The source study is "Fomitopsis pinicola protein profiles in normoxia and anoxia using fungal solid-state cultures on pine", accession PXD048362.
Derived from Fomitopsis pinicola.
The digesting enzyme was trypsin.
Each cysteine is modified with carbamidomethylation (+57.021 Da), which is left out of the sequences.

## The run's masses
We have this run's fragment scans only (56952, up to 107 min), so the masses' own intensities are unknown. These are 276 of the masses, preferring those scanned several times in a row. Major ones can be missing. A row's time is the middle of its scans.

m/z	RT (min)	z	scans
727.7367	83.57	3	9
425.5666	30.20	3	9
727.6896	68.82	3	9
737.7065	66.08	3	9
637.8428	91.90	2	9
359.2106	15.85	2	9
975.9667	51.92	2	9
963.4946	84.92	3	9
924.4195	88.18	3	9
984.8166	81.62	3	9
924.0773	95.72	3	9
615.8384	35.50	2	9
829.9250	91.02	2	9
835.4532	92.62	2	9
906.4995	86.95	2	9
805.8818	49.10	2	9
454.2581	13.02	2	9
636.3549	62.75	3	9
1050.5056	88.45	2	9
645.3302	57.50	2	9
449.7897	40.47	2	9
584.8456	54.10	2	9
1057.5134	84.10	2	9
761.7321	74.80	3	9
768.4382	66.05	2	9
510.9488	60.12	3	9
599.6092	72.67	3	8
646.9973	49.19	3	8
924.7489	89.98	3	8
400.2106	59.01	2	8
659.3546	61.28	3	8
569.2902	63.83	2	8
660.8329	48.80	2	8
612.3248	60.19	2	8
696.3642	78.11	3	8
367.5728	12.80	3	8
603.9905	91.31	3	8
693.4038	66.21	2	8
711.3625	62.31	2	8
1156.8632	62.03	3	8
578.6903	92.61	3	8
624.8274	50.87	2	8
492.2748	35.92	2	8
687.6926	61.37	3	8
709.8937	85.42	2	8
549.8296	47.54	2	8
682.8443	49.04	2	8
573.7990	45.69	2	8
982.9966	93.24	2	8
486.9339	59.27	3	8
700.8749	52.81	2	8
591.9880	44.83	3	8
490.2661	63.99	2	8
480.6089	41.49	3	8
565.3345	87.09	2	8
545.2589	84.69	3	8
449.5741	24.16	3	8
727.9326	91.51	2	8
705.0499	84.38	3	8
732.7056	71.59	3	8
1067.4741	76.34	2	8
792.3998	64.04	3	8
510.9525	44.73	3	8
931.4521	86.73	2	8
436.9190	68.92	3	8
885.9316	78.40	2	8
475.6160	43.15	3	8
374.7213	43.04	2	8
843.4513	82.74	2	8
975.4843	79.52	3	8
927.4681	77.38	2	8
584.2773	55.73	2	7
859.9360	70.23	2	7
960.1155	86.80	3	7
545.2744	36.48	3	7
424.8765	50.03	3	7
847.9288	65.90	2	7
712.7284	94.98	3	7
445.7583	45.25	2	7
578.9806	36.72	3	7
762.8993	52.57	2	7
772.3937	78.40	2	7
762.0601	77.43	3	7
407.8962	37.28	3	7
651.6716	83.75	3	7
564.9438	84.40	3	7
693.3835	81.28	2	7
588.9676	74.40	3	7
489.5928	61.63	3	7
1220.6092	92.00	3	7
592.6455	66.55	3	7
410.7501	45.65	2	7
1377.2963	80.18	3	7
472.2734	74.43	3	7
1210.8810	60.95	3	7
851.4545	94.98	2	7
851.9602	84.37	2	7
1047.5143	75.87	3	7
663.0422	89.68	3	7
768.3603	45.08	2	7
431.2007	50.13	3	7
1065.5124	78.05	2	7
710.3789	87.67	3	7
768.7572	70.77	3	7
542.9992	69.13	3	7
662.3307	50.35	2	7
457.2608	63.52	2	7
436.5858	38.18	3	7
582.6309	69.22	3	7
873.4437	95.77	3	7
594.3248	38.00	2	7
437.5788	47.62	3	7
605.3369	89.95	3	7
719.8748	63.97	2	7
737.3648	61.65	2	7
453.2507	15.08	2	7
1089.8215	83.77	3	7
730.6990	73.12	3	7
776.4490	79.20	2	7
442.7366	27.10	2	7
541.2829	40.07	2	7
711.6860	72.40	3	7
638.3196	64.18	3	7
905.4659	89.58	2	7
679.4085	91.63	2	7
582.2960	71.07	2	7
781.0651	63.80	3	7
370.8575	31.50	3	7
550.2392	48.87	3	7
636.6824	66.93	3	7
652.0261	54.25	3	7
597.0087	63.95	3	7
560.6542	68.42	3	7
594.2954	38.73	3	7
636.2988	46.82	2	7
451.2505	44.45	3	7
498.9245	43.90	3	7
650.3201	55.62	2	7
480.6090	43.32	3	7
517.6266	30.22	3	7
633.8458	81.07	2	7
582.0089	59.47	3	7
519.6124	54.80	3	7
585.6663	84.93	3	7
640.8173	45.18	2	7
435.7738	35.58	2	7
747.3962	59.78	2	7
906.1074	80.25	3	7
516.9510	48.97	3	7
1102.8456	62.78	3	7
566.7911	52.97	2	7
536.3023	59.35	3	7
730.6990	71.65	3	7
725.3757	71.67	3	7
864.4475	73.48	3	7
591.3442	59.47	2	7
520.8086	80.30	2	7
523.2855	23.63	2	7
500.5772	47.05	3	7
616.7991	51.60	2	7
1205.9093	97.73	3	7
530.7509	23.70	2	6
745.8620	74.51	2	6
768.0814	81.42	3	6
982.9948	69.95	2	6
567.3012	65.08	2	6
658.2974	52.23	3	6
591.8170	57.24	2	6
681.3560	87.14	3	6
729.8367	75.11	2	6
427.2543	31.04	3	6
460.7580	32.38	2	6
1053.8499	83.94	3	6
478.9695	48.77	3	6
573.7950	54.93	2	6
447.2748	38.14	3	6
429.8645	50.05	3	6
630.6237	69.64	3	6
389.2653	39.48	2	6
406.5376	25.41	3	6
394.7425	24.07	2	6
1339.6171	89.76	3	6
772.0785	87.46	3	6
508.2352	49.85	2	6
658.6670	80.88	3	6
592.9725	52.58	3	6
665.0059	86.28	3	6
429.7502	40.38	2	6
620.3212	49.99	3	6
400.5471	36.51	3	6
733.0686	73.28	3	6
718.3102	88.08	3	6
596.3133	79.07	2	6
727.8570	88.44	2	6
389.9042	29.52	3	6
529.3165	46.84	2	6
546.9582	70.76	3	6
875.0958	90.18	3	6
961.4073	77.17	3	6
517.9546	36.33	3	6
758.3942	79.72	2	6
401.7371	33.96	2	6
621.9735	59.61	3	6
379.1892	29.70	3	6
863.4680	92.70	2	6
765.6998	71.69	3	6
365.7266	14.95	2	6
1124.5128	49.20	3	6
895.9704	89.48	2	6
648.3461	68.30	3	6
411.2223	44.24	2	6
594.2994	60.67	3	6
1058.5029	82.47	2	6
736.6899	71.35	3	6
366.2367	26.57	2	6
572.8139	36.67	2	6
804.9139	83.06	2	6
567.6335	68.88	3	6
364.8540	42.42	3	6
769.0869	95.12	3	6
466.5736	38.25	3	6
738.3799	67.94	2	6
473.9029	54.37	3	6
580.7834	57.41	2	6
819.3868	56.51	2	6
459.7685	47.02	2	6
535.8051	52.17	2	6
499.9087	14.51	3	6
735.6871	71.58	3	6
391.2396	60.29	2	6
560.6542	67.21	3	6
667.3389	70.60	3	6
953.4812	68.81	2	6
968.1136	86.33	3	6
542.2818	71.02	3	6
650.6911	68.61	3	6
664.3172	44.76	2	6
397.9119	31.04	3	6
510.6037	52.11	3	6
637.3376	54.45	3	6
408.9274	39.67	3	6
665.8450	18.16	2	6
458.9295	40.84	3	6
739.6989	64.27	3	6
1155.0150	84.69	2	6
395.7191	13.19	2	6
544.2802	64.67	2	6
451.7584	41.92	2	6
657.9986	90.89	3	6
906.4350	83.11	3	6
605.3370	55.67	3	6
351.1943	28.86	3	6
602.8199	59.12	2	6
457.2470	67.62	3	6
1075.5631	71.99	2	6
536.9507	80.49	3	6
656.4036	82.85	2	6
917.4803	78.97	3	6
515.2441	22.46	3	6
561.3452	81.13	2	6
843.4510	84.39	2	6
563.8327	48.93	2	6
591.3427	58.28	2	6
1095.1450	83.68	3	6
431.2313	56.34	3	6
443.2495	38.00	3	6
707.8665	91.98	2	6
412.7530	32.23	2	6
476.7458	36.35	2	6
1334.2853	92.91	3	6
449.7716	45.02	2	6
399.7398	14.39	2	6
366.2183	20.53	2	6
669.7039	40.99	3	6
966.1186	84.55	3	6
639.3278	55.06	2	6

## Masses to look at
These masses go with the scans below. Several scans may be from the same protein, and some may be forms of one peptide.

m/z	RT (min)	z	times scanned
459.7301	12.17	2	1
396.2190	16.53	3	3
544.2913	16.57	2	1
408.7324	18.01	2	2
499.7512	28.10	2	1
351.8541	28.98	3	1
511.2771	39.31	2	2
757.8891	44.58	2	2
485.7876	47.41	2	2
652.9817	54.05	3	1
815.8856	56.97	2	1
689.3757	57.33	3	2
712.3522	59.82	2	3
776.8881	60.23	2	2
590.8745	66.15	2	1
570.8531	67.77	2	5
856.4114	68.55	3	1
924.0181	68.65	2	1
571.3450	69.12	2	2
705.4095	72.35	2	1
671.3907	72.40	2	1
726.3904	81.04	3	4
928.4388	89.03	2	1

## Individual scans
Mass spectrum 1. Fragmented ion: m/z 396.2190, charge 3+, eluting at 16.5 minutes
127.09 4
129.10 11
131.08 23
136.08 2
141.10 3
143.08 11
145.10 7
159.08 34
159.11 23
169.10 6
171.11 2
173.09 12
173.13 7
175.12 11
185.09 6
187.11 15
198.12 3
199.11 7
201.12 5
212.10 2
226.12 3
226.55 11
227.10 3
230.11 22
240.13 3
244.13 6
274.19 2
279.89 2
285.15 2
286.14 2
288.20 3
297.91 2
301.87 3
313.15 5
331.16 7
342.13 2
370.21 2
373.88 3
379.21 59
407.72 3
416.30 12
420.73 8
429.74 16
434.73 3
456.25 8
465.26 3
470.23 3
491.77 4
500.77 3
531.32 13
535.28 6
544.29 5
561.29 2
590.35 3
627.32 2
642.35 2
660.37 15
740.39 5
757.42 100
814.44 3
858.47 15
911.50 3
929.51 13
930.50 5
Peak assignments: 131.08 (int. SA-CO); 143.08 (int. AA); 145.10 (int. AT-CO); 159.08 (int. SA); 159.11 (a2); 169.10 (b2-H2O); 171.11 (int. TP-CO); 173.09 (int. AT); 175.12 (y1); 187.11 (b2); 199.11 (int. TP); 212.10 (int. SAA-H2O); 227.10 (int. PE); 230.11 (int. SAA); 240.13 (b3-H2O); 244.13 (int. DK); 288.20 (y2); 331.16 (int. SAAT); 342.13 (int. PED); 370.21 (y6-H2O^2+); 379.21 (y6^2+); 416.30 (y3); 420.73 (y7-H2O^2+); 429.74 (y7^2+); 456.25 (y8-H2O^2+); 465.26 (y8^2+); 491.77 (y9-H2O^2+); 500.77 (y9^2+); 531.32 (y4); 535.28 (y10-H2O^2+); 544.29 (y10^2+); 660.37 (y5); 740.39 (y6-NH3); 757.42 (y6); 858.47 (y7); 911.50 (y8-H2O); 929.51 (y8)
Peptide call: VSAATPEDKIR (99%)
Source protein: glutathione transferase (FOMPIDRAFT_145952, S8EYW8, Fomitopsis schrenkii)

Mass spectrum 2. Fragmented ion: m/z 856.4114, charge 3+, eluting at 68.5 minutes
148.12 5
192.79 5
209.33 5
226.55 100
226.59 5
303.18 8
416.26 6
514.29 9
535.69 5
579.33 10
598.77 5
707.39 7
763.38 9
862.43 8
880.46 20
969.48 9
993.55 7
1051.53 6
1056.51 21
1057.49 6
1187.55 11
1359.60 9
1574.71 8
Peak assignments: 303.18 (y2); 416.26 (y3); 579.33 (y4); 707.39 (y5); 763.38 (b8-H2O); 862.43 (b9-H2O); 880.46 (b9); 969.48 (y7); 993.55 (b10); 1056.51 (y8); 1187.55 (y9); 1359.60 (y11); 1574.71 (y14)
Peptide call: LHAVGDSTVIGASGDMSDFQYIQR (90%)
Source protein: Proteasome subunit beta (FOMPIDRAFT_144359, S8FEL5, Fomitopsis schrenkii)

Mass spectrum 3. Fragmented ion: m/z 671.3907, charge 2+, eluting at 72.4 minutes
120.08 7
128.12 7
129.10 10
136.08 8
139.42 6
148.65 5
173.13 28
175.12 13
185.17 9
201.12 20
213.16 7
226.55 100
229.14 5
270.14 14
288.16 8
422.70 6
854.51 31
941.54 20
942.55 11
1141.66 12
Peak assignments: 173.13 (a2); 175.12 (y1); 185.17 (int. VL-CO); 201.12 (b2); 213.16 (int. VL); 270.14 (b3-H2O); 288.16 (b3); 854.51 (y7); 941.54 (y8); 1141.66 (y10)
Peptide call: SLSLSPQVLIER (90%)
Source protein: Ammonium-dependent carbamoyl phosphate synthetase (FOMPIDRAFT_95678, S8FML4, Fomitopsis schrenkii)

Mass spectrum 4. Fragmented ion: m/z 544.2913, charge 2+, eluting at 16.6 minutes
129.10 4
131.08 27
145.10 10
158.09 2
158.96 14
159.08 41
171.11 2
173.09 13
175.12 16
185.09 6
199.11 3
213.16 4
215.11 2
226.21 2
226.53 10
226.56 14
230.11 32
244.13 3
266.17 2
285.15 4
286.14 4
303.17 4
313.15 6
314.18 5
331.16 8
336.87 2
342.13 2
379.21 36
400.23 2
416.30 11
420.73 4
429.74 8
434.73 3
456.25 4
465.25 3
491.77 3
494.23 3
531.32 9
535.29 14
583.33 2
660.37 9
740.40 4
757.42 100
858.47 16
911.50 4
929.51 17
Compared with scan 1, this peptide measures about 99.07 Da lighter. The peaks in common include that scan's y4, y5, y6, y6^2+, y7, y7^2+, y8 and y8^2+.
Peak assignments: 131.08 (a2); 145.10 (int. AT-CO); 158.09 (y1-NH3); 159.08 (b2); 171.11 (int. TP-CO); 173.09 (int. AT); 175.12 (y1); 199.11 (int. TP); 230.11 (b3); 244.13 (int. DK); 303.17 (a4); 313.15 (b4-H2O); 331.16 (b4); 342.13 (int. PED); 379.21 (y6^2+); 416.30 (y3); 420.73 (y7-H2O^2+); 429.74 (y7^2+); 456.25 (y8-H2O^2+); 465.25 (y8^2+); 491.77 (y9-H2O^2+); 531.32 (y4); 535.29 (precursor-H2O^2+); 660.37 (y5); 740.40 (y6-NH3); 757.42 (y6); 858.47 (y7); 911.50 (y8-H2O); 929.51 (y8)
Peptide call: SAATPEDKIR (99%)
Source protein: glutathione transferase (FOMPIDRAFT_145952, S8EYW8, Fomitopsis schrenkii)

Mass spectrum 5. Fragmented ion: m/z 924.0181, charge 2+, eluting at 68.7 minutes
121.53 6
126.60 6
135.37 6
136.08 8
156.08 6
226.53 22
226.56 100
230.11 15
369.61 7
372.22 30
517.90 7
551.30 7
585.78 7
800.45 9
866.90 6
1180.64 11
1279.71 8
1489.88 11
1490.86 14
Peak assignments: 136.08 (immonium Y); 230.11 (b2); 800.45 (y15-H2O^2+); 1180.64 (y11); 1279.71 (y12); 1489.88 (y14)
Peptide call: TQQPIVTGTSVLAIQYK (90%)
Source protein: Proteasome subunit beta (FOMPIDRAFT_144359, S8FEL5, Fomitopsis schrenkii)

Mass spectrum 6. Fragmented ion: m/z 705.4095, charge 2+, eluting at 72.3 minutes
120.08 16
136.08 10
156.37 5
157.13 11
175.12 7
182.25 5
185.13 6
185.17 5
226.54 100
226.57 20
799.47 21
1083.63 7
Peak assignments: 157.13 (a2); 175.12 (y1); 185.13 (b2); 799.47 (y7); 1083.63 (y10)
Peptide call: AIAAGNLPSIDLVR (90%)
Source protein: Glycosyl transferase CAP10 domain-containing protein (FOMPIDRAFT_161056, S8DUX6, Fomitopsis schrenkii)

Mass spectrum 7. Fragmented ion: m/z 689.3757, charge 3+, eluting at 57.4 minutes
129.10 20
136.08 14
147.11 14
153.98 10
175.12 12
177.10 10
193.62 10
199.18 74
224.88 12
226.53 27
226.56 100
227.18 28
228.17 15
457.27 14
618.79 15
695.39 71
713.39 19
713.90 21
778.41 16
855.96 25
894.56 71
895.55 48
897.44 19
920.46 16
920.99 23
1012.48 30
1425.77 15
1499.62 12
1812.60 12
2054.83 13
Peak assignments: 129.10 (y1-H2O); 147.11 (y1); 199.18 (a2); 227.18 (b2); 457.27 (y4); 713.39 (y13^2+); 713.90 (y13^2+ isotope); 855.96 (y16^2+); 894.56 (y8); 920.46 (y17^2+); 1425.77 (y13)
Peptide call: ILEGVETEDSVPARLPNVK (90%)
Source protein: alpha,alpha-trehalose-phosphate synthase (UDP-forming) (FOMPIDRAFT_1025517, S8DS81, Fomitopsis schrenkii)

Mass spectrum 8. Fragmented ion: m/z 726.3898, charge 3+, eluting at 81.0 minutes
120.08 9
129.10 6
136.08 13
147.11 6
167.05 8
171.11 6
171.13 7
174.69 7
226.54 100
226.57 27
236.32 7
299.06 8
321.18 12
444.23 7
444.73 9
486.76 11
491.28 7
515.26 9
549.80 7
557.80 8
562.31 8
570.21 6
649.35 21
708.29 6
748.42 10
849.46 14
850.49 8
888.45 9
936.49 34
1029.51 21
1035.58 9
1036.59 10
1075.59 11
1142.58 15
Peak assignments: 129.10 (y1-H2O); 147.11 (y1); 321.18 (y3); 491.28 (y5); 515.26 (b12^2+); 562.31 (y6); 649.35 (y7); 748.42 (y8); 849.46 (y9); 936.49 (y10); 1029.51 (b12); 1035.58 (y11); 1036.59 (y11 isotope); 1142.58 (b13)
Peptide call: AAPAAHAGPLDGLVSTVSAAVSSK (90%)
Source protein: Dolichyl-diphosphooligosaccharide--protein glycosyltransferase subunit STT3 (FOMPIDRAFT_159423, S8FSA4, Fomitopsis schrenkii)

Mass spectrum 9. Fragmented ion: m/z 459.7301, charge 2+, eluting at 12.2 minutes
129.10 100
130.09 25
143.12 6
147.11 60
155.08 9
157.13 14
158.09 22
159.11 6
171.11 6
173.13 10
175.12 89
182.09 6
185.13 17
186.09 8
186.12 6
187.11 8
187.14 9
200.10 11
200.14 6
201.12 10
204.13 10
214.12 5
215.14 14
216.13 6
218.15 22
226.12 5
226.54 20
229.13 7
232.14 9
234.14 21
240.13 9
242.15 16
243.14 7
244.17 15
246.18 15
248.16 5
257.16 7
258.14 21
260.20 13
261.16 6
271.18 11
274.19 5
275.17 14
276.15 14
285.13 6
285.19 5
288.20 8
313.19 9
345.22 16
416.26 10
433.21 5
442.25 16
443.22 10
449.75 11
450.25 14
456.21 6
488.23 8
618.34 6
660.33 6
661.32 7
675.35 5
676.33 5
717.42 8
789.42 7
Peak assignments: 129.10 (y1-H2O); 130.09 (y1-NH3); 147.11 (y1); 159.11 (a2); 187.11 (b2); 240.13 (b3-H2O); 258.14 (b3); 488.23 (y4); 660.33 (y6)
Peptide call: VSAATPEDK via the M+1 peak (60%) or KNPTDESK (5%)
Source protein: glutathione transferase (FOMPIDRAFT_145952, S8EYW8, Fomitopsis schrenkii), if the peptide is right

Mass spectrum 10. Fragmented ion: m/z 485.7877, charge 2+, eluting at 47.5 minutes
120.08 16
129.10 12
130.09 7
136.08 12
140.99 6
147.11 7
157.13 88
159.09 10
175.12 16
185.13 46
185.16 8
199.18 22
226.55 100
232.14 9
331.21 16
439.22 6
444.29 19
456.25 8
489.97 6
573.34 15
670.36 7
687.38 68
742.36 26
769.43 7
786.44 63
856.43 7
Peak assignments: 157.13 (a2); 175.12 (y1); 185.13 (b2); 232.14 (y2); 331.21 (y3); 444.29 (y4); 456.25 (int. IVNE); 573.34 (y5); 670.36 (y6-NH3); 687.38 (y6); 769.43 (y7-NH3); 786.44 (y7)
Peptide call: AIVNELVGR (99%)
Source protein: alpha,alpha-trehalose-phosphate synthase (UDP-forming) (FOMPIDRAFT_1025517, S8DS81, Fomitopsis schrenkii)

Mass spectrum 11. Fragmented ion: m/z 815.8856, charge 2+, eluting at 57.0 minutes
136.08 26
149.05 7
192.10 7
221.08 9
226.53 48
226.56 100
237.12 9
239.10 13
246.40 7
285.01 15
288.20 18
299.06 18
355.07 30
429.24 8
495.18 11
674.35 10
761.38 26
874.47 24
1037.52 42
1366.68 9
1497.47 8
Peak assignments: 136.08 (immonium Y); 237.12 (a2); 288.20 (y2); 495.18 (b4); 674.35 (y6); 761.38 (y7); 874.47 (y8)
Peptide call: YTDDVYLSSSPDLR (90%)
Source protein: ABC transporter domain-containing protein (FOMPIDRAFT_1128638, S8DWH0, Fomitopsis schrenkii)

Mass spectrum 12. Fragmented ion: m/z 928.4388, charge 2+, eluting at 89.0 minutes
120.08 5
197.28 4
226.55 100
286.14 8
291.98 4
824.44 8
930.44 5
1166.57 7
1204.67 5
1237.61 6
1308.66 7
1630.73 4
Peak assignments: 286.14 (b3); 824.44 (y8); 1166.57 (y11); 1237.61 (y12); 1308.66 (y13)
Peptide call: DGIMMAADNLASYGSLAR (90%)
Source protein: Proteasome subunit beta (FOMPIDRAFT_144359, S8FEL5, Fomitopsis schrenkii)

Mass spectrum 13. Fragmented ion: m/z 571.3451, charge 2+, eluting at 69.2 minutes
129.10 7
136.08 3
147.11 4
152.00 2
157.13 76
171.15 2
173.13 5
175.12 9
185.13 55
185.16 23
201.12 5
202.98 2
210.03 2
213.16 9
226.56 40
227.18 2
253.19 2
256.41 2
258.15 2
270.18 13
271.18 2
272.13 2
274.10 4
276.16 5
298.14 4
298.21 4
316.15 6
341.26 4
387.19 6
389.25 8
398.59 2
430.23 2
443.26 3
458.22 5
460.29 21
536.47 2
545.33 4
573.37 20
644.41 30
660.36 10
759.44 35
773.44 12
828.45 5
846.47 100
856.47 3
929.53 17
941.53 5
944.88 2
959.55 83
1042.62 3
Peak assignments: 129.10 (y1-H2O); 147.11 (y1); 185.16 (a2); 213.16 (b2); 258.15 (y2-H2O); 270.18 (b3); 389.25 (y3); 545.33 (y5); 660.36 (y6); 773.44 (y7); 929.53 (y9); 1042.62 (y10)
Peptide call: VLGVLN(+0.98)GVLEK (99%)
Source protein: glutathione transferase (FOMPIDRAFT_145952, S8EYW8, Fomitopsis schrenkii)

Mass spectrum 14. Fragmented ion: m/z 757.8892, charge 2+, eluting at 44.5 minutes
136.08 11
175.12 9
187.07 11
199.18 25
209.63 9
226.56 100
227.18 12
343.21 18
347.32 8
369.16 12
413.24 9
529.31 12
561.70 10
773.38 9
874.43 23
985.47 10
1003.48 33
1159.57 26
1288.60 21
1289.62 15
Compared with scan 7, this peptide measures about 551.34 Da lighter. Shared peaks include scan 7's b2. Shifted by that mass: that scan's y8 to 343.21 (y3 here), y13 to 874.43 (y8 here).
Peak assignments: 175.12 (y1); 187.07 (int. EG); 199.18 (a2); 227.18 (b2); 343.21 (y3); 413.24 (b4); 529.31 (y5); 773.38 (y7); 874.43 (y8); 985.47 (y9-H2O); 1003.48 (y9); 1159.57 (y11); 1288.60 (y12)
Peptide call: ILEGVETEDSVPAR (99%)
Source protein: alpha,alpha-trehalose-phosphate synthase (UDP-forming) (FOMPIDRAFT_1025517, S8DS81, Fomitopsis schrenkii)

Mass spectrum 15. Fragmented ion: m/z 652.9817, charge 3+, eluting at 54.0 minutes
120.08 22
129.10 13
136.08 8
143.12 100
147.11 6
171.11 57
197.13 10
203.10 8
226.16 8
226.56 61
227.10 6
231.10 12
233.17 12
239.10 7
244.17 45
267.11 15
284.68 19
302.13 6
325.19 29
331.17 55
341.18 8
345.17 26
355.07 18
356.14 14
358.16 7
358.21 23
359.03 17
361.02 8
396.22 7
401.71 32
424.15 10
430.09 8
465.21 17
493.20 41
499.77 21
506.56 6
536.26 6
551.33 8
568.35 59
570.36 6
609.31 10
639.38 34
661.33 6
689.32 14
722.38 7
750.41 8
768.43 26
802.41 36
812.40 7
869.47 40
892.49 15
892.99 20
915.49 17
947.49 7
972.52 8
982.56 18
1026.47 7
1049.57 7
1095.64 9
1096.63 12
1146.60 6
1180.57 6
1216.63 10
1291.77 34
Peak assignments: 120.08 (immonium F); 129.10 (y1-H2O); 147.11 (y1); 233.17 (a2); 302.13 (y3-NH3); 609.31 (y6-NH3); 661.33 (a6); 689.32 (b6); 812.40 (y8); 1026.47 (y10)
Peptide call: FIDNAQEIDVDAVAHDGK (60%)
Source protein: Ammonium-dependent carbamoyl phosphate synthetase (FOMPIDRAFT_95678, S8FML4, Fomitopsis schrenkii), if the peptide is right
Likely co-fragmented peptide: VAPEEHPVLLTEAPLNPK/3 at m/z 652.03, with 171.11 (b2); 244.17 (y2); 358.21 (y3); 568.35 (y5); 639.38 (y6); 768.43 (y7); 869.47 (y8); 972.52 (b9); 982.56 (y9); 1095.64 (y10); 1291.77 (y12)

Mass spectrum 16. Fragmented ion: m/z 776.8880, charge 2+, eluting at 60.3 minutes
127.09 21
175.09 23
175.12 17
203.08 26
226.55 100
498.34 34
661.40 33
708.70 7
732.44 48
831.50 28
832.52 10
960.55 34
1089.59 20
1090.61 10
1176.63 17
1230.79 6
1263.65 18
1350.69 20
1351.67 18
Peak assignments: 175.09 (a2); 175.12 (y1); 203.08 (b2); 498.34 (y4); 661.40 (y5); 732.44 (y6); 831.50 (y7); 960.55 (y8); 1089.59 (y9); 1176.63 (y10); 1263.65 (y11); 1350.69 (y12)
Peptide call: AMSSSEEVAYPILR (99%)
Source protein: Dolichyl-diphosphooligosaccharide--protein glycosyltransferase subunit STT3 (FOMPIDRAFT_159423, S8FSA4, Fomitopsis schrenkii)

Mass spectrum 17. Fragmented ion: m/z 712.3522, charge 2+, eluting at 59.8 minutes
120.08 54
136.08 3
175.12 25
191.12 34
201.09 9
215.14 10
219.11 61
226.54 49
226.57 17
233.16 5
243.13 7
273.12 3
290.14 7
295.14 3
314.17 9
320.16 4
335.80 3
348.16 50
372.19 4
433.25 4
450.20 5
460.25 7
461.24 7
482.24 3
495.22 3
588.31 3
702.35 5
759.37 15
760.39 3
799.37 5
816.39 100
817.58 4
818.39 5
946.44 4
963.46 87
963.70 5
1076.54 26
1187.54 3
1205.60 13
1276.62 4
Peak assignments: 120.08 (immonium F); 175.12 (y1); 191.12 (a2); 201.09 (int. AE); 215.14 (int. EL-CO); 219.11 (b2); 243.13 (int. EL); 273.12 (y2-NH3); 290.14 (y2); 314.17 (int. AEL); 320.16 (a3); 348.16 (b3); 372.19 (y3-NH3); 433.25 (a4); 460.25 (y4); 461.24 (b4); 482.24 (y9^2+); 588.31 (y5); 702.35 (y6); 759.37 (y7); 799.37 (y8-NH3); 816.39 (y8); 818.39 (b8-H2O); 946.44 (b9-H2O); 963.46 (y9); 1076.54 (y10); 1205.60 (y11); 1276.62 (y12)
Peptide call: FAELFGGNQAVDR (99%)
Source protein: Dolichyl-diphosphooligosaccharide--protein glycosyltransferase subunit STT3 (FOMPIDRAFT_159423, S8FSA4, Fomitopsis schrenkii)

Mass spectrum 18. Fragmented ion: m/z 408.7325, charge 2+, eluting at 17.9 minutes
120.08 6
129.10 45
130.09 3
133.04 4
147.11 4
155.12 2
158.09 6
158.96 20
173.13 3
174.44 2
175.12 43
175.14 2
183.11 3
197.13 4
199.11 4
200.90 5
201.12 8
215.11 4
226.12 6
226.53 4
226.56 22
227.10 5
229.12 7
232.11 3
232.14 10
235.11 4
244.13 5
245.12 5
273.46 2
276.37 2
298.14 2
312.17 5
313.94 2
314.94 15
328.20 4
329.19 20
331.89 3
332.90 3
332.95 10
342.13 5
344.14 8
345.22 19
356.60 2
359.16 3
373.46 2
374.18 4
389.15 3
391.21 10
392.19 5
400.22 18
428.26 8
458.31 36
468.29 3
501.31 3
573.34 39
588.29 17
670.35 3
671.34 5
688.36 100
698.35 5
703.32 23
Peak assignments: 158.09 (y1-NH3); 175.12 (y1); 201.12 (int. DL-CO); 215.11 (y2-NH3); 226.12 (b2-H2O); 227.10 (b2-NH3); 229.12 (int. DL); 232.14 (y2); 244.13 (b2); 328.20 (y3-NH3); 342.13 (b3-NH3); 344.14 (int. DDL); 345.22 (y3); 359.16 (b3); 400.22 (precursor-NH3^2+); 458.31 (y4); 573.34 (y5); 670.35 (y6-H2O); 671.34 (y6-NH3); 688.36 (y6)
Peptide call: KDDLLGR (99%)
Source protein: Dolichyl-diphosphooligosaccharide--protein glycosyltransferase subunit STT3 (FOMPIDRAFT_159423, S8FSA4, Fomitopsis schrenkii)

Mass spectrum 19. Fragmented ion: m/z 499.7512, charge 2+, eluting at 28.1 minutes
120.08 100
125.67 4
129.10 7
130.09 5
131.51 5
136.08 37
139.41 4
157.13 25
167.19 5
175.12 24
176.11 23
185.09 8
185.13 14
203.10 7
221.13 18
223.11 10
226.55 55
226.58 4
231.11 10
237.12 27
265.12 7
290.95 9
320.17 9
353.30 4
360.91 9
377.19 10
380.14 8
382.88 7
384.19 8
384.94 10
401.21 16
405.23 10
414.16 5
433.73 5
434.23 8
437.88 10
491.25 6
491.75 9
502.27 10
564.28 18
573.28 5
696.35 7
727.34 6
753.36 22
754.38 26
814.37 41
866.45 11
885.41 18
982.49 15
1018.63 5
Peak assignments: 136.08 (immonium Y); 157.13 (a2); 175.12 (y1); 185.13 (b2); 384.19 (y3-NH3); 401.21 (y3); 564.28 (y4); 727.34 (y5); 814.37 (y6); 885.41 (y7)
Peptide call: LASYYPER (99%)
Source protein: AB hydrolase-1 domain-containing protein (FOMPIDRAFT_1131812, S8F1X6, Fomitopsis schrenkii)

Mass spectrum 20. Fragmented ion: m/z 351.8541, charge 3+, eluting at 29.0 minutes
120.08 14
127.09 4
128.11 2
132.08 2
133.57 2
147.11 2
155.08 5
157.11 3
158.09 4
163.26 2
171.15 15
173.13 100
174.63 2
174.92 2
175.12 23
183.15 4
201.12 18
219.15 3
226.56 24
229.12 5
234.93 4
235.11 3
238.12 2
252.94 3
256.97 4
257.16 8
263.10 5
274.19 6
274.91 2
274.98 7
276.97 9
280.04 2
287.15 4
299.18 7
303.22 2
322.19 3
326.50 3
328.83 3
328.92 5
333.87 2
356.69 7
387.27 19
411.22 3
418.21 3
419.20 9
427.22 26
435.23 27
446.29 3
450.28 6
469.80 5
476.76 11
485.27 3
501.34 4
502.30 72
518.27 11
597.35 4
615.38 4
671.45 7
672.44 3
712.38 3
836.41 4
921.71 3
Peak assignments: 120.08 (immonium F); 147.11 (y1); 299.18 (y4^2+); 303.22 (y2); 356.69 (y5^2+); 450.28 (y3); 597.35 (y4); 712.38 (y5)
Peptide call: NQVDFFRK (90%)
Source protein: AB hydrolase-1 domain-containing protein (FOMPIDRAFT_1131812, S8F1X6, Fomitopsis schrenkii)

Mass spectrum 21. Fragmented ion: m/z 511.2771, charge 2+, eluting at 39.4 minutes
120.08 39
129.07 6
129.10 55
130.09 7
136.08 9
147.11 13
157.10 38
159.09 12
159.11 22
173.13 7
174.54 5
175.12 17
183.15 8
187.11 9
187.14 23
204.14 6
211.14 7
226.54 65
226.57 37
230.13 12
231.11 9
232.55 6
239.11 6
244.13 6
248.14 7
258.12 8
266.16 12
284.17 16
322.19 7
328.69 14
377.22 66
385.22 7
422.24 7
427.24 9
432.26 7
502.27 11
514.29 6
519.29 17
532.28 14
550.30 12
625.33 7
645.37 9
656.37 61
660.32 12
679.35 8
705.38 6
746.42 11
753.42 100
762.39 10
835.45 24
Peak assignments: 120.08 (immonium F); 129.10 (y1-H2O); 130.09 (y1-NH3); 147.11 (y1); 248.14 (a2); 258.12 (b2-H2O); 266.16 (y2-H2O); 284.17 (y2); 385.22 (y3); 502.27 (precursor-H2O^2+); 532.28 (y4); 645.37 (y5); 746.42 (y6)
Peptide call: QFTLFTHK (99%)
Source protein: glutathione transferase (FOMPIDRAFT_145952, S8EYW8, Fomitopsis schrenkii)

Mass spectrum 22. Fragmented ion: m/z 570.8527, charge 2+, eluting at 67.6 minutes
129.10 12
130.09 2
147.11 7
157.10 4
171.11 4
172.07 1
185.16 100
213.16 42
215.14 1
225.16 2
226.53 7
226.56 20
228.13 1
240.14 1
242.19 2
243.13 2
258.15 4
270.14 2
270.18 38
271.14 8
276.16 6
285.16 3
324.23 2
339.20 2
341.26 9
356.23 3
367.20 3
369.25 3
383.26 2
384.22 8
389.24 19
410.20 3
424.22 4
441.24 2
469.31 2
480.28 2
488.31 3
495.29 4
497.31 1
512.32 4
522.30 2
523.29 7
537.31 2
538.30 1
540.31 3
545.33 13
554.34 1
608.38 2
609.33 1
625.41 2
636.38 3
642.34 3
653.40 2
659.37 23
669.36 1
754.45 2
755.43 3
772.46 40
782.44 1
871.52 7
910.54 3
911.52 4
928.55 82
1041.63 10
Against scan 13, this peptide measures about 0.98 Da lighter. Recurring here: that scan's b2, b3, y1, y3 and y5. Shifted by that mass: scan 13's y6 to 659.37, y7 to 772.46, y9 to 928.55, y10 to 1041.63.
Peak assignments: 129.10 (y1-H2O); 130.09 (y1-NH3); 147.11 (y1); 157.10 (int. GV); 171.11 (int. LG); 172.07 (int. NG); 185.16 (a2); 213.16 (b2); 215.14 (int. LE-CO); 228.13 (int. LN); 242.19 (a3); 243.13 (int. LE); 258.15 (y2-H2O); 270.18 (b3); 271.14 (int. NGV); 276.16 (y2); 285.16 (int. LNG); 341.26 (a4); 369.25 (b4); 383.26 (int. LGVL); 384.22 (int. GVLN); 389.24 (y3); 488.31 (y4); 512.32 (y10-H2O^2+); 545.33 (y5); 636.38 (b7-NH3); 642.34 (y6-NH3); 653.40 (b7); 659.37 (y6); 754.45 (y7-H2O); 755.43 (y7-NH3); 772.46 (y7); 871.52 (y8); 910.54 (y9-H2O); 911.52 (y9-NH3); 928.55 (y9); 1041.63 (y10)
Peptide call: VLGVLNGVLEK (99%)
Source protein: glutathione transferase (FOMPIDRAFT_145952, S8EYW8, Fomitopsis schrenkii)

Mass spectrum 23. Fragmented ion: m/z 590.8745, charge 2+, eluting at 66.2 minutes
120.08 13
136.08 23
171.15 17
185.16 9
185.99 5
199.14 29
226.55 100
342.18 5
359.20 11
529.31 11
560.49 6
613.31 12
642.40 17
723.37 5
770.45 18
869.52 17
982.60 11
Peak assignments: 171.15 (a2); 199.14 (b2); 342.18 (y3-NH3); 359.20 (y3); 529.31 (y5); 642.40 (y6); 770.45 (y7); 869.52 (y8); 982.60 (y9)
Peptide call: VVLVQLAVPSR (99%)
Source protein: alpha,alpha-trehalose-phosphate synthase (UDP-forming) (FOMPIDRAFT_1025517, S8DS81, Fomitopsis schrenkii)

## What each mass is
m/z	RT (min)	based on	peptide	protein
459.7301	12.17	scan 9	VSAATPEDK via the M+1 peak (uncertain)	glutathione transferase (S8EYW8), if the peptide is right
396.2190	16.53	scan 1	VSAATPEDKIR	glutathione transferase (S8EYW8)
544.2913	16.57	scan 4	SAATPEDKIR	glutathione transferase (S8EYW8)
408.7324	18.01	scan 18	KDDLLGR	Dolichyl-diphosphooligosaccharide--protein glycosyltransferase subunit STT3 (S8FSA4)
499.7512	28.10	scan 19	LASYYPER	AB hydrolase-1 domain-containing protein (S8F1X6)
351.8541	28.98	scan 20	NQVDFFRK	AB hydrolase-1 domain-containing protein (S8F1X6)
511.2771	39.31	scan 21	QFTLFTHK	glutathione transferase (S8EYW8)
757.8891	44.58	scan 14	ILEGVETEDSVPAR	alpha,alpha-trehalose-phosphate synthase (UDP-forming) (S8DS81)
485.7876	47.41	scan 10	AIVNELVGR	alpha,alpha-trehalose-phosphate synthase (UDP-forming) (S8DS81)
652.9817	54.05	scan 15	FIDNAQEIDVDAVAHDGK (uncertain)	Ammonium-dependent carbamoyl phosphate synthetase (S8FML4), if the peptide is right
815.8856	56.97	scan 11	YTDDVYLSSSPDLR	ABC transporter domain-containing protein (S8DWH0)
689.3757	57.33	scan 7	ILEGVETEDSVPARLPNVK	alpha,alpha-trehalose-phosphate synthase (UDP-forming) (S8DS81)
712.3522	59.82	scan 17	FAELFGGNQAVDR	Dolichyl-diphosphooligosaccharide--protein glycosyltransferase subunit STT3 (S8FSA4)
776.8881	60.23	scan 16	AMSSSEEVAYPILR	Dolichyl-diphosphooligosaccharide--protein glycosyltransferase subunit STT3 (S8FSA4)
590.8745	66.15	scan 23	VVLVQLAVPSR	alpha,alpha-trehalose-phosphate synthase (UDP-forming) (S8DS81)
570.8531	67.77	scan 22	VLGVLNGVLEK	glutathione transferase (S8EYW8)
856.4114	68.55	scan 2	LHAVGDSTVIGASGDMSDFQYIQR	Proteasome subunit beta (S8FEL5)
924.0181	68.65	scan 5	TQQPIVTGTSVLAIQYK	Proteasome subunit beta (S8FEL5)
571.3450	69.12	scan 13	VLGVLN(+0.98)GVLEK	glutathione transferase (S8EYW8)
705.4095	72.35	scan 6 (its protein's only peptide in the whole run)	AIAAGNLPSIDLVR	Glycosyl transferase CAP10 domain-containing protein (S8DUX6) (rests on one peptide)
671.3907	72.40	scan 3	SLSLSPQVLIER	Ammonium-dependent carbamoyl phosphate synthetase (S8FML4)
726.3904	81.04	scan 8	AAPAAHAGPLDGLVSTVSAAVSSK	Dolichyl-diphosphooligosaccharide--protein glycosyltransferase subunit STT3 (S8FSA4)
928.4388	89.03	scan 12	DGIMMAADNLASYGSLAR	Proteasome subunit beta (S8FEL5)

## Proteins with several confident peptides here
- Scans 1, 4, 13, 21 and 22: 4 peptides of glutathione transferase (FOMPIDRAFT_145952, S8EYW8, Fomitopsis schrenkii). These scans cover residues 6-13, 91-101 and 145-155 of its 223 residues. Scan 9 may belong here too.
- Scans 2, 5 and 12: 3 peptides of Proteasome subunit beta (FOMPIDRAFT_144359, S8FEL5, Fomitopsis schrenkii). These scans cover residues 42-76 and 83-106 of its 265 residues.
- Scans 7, 10, 14 and 23: 4 peptides of alpha,alpha-trehalose-phosphate synthase (UDP-forming) (FOMPIDRAFT_1025517, S8DS81, Fomitopsis schrenkii). These scans cover residues 198-216, 358-368 and 379-387 of its 570 residues.
- Scans 8, 16, 17 and 18: 4 peptides of Dolichyl-diphosphooligosaccharide--protein glycosyltransferase subunit STT3 (FOMPIDRAFT_159423, S8FSA4, Fomitopsis schrenkii). These scans cover residues 478-501, 616-629, 704-716 and 750-756 of its 783 residues.
- Scans 19 and 20: 2 peptides of AB hydrolase-1 domain-containing protein (FOMPIDRAFT_1131812, S8F1X6, Fomitopsis schrenkii). These scans cover residues 47-54 and 115-122 of its 327 residues.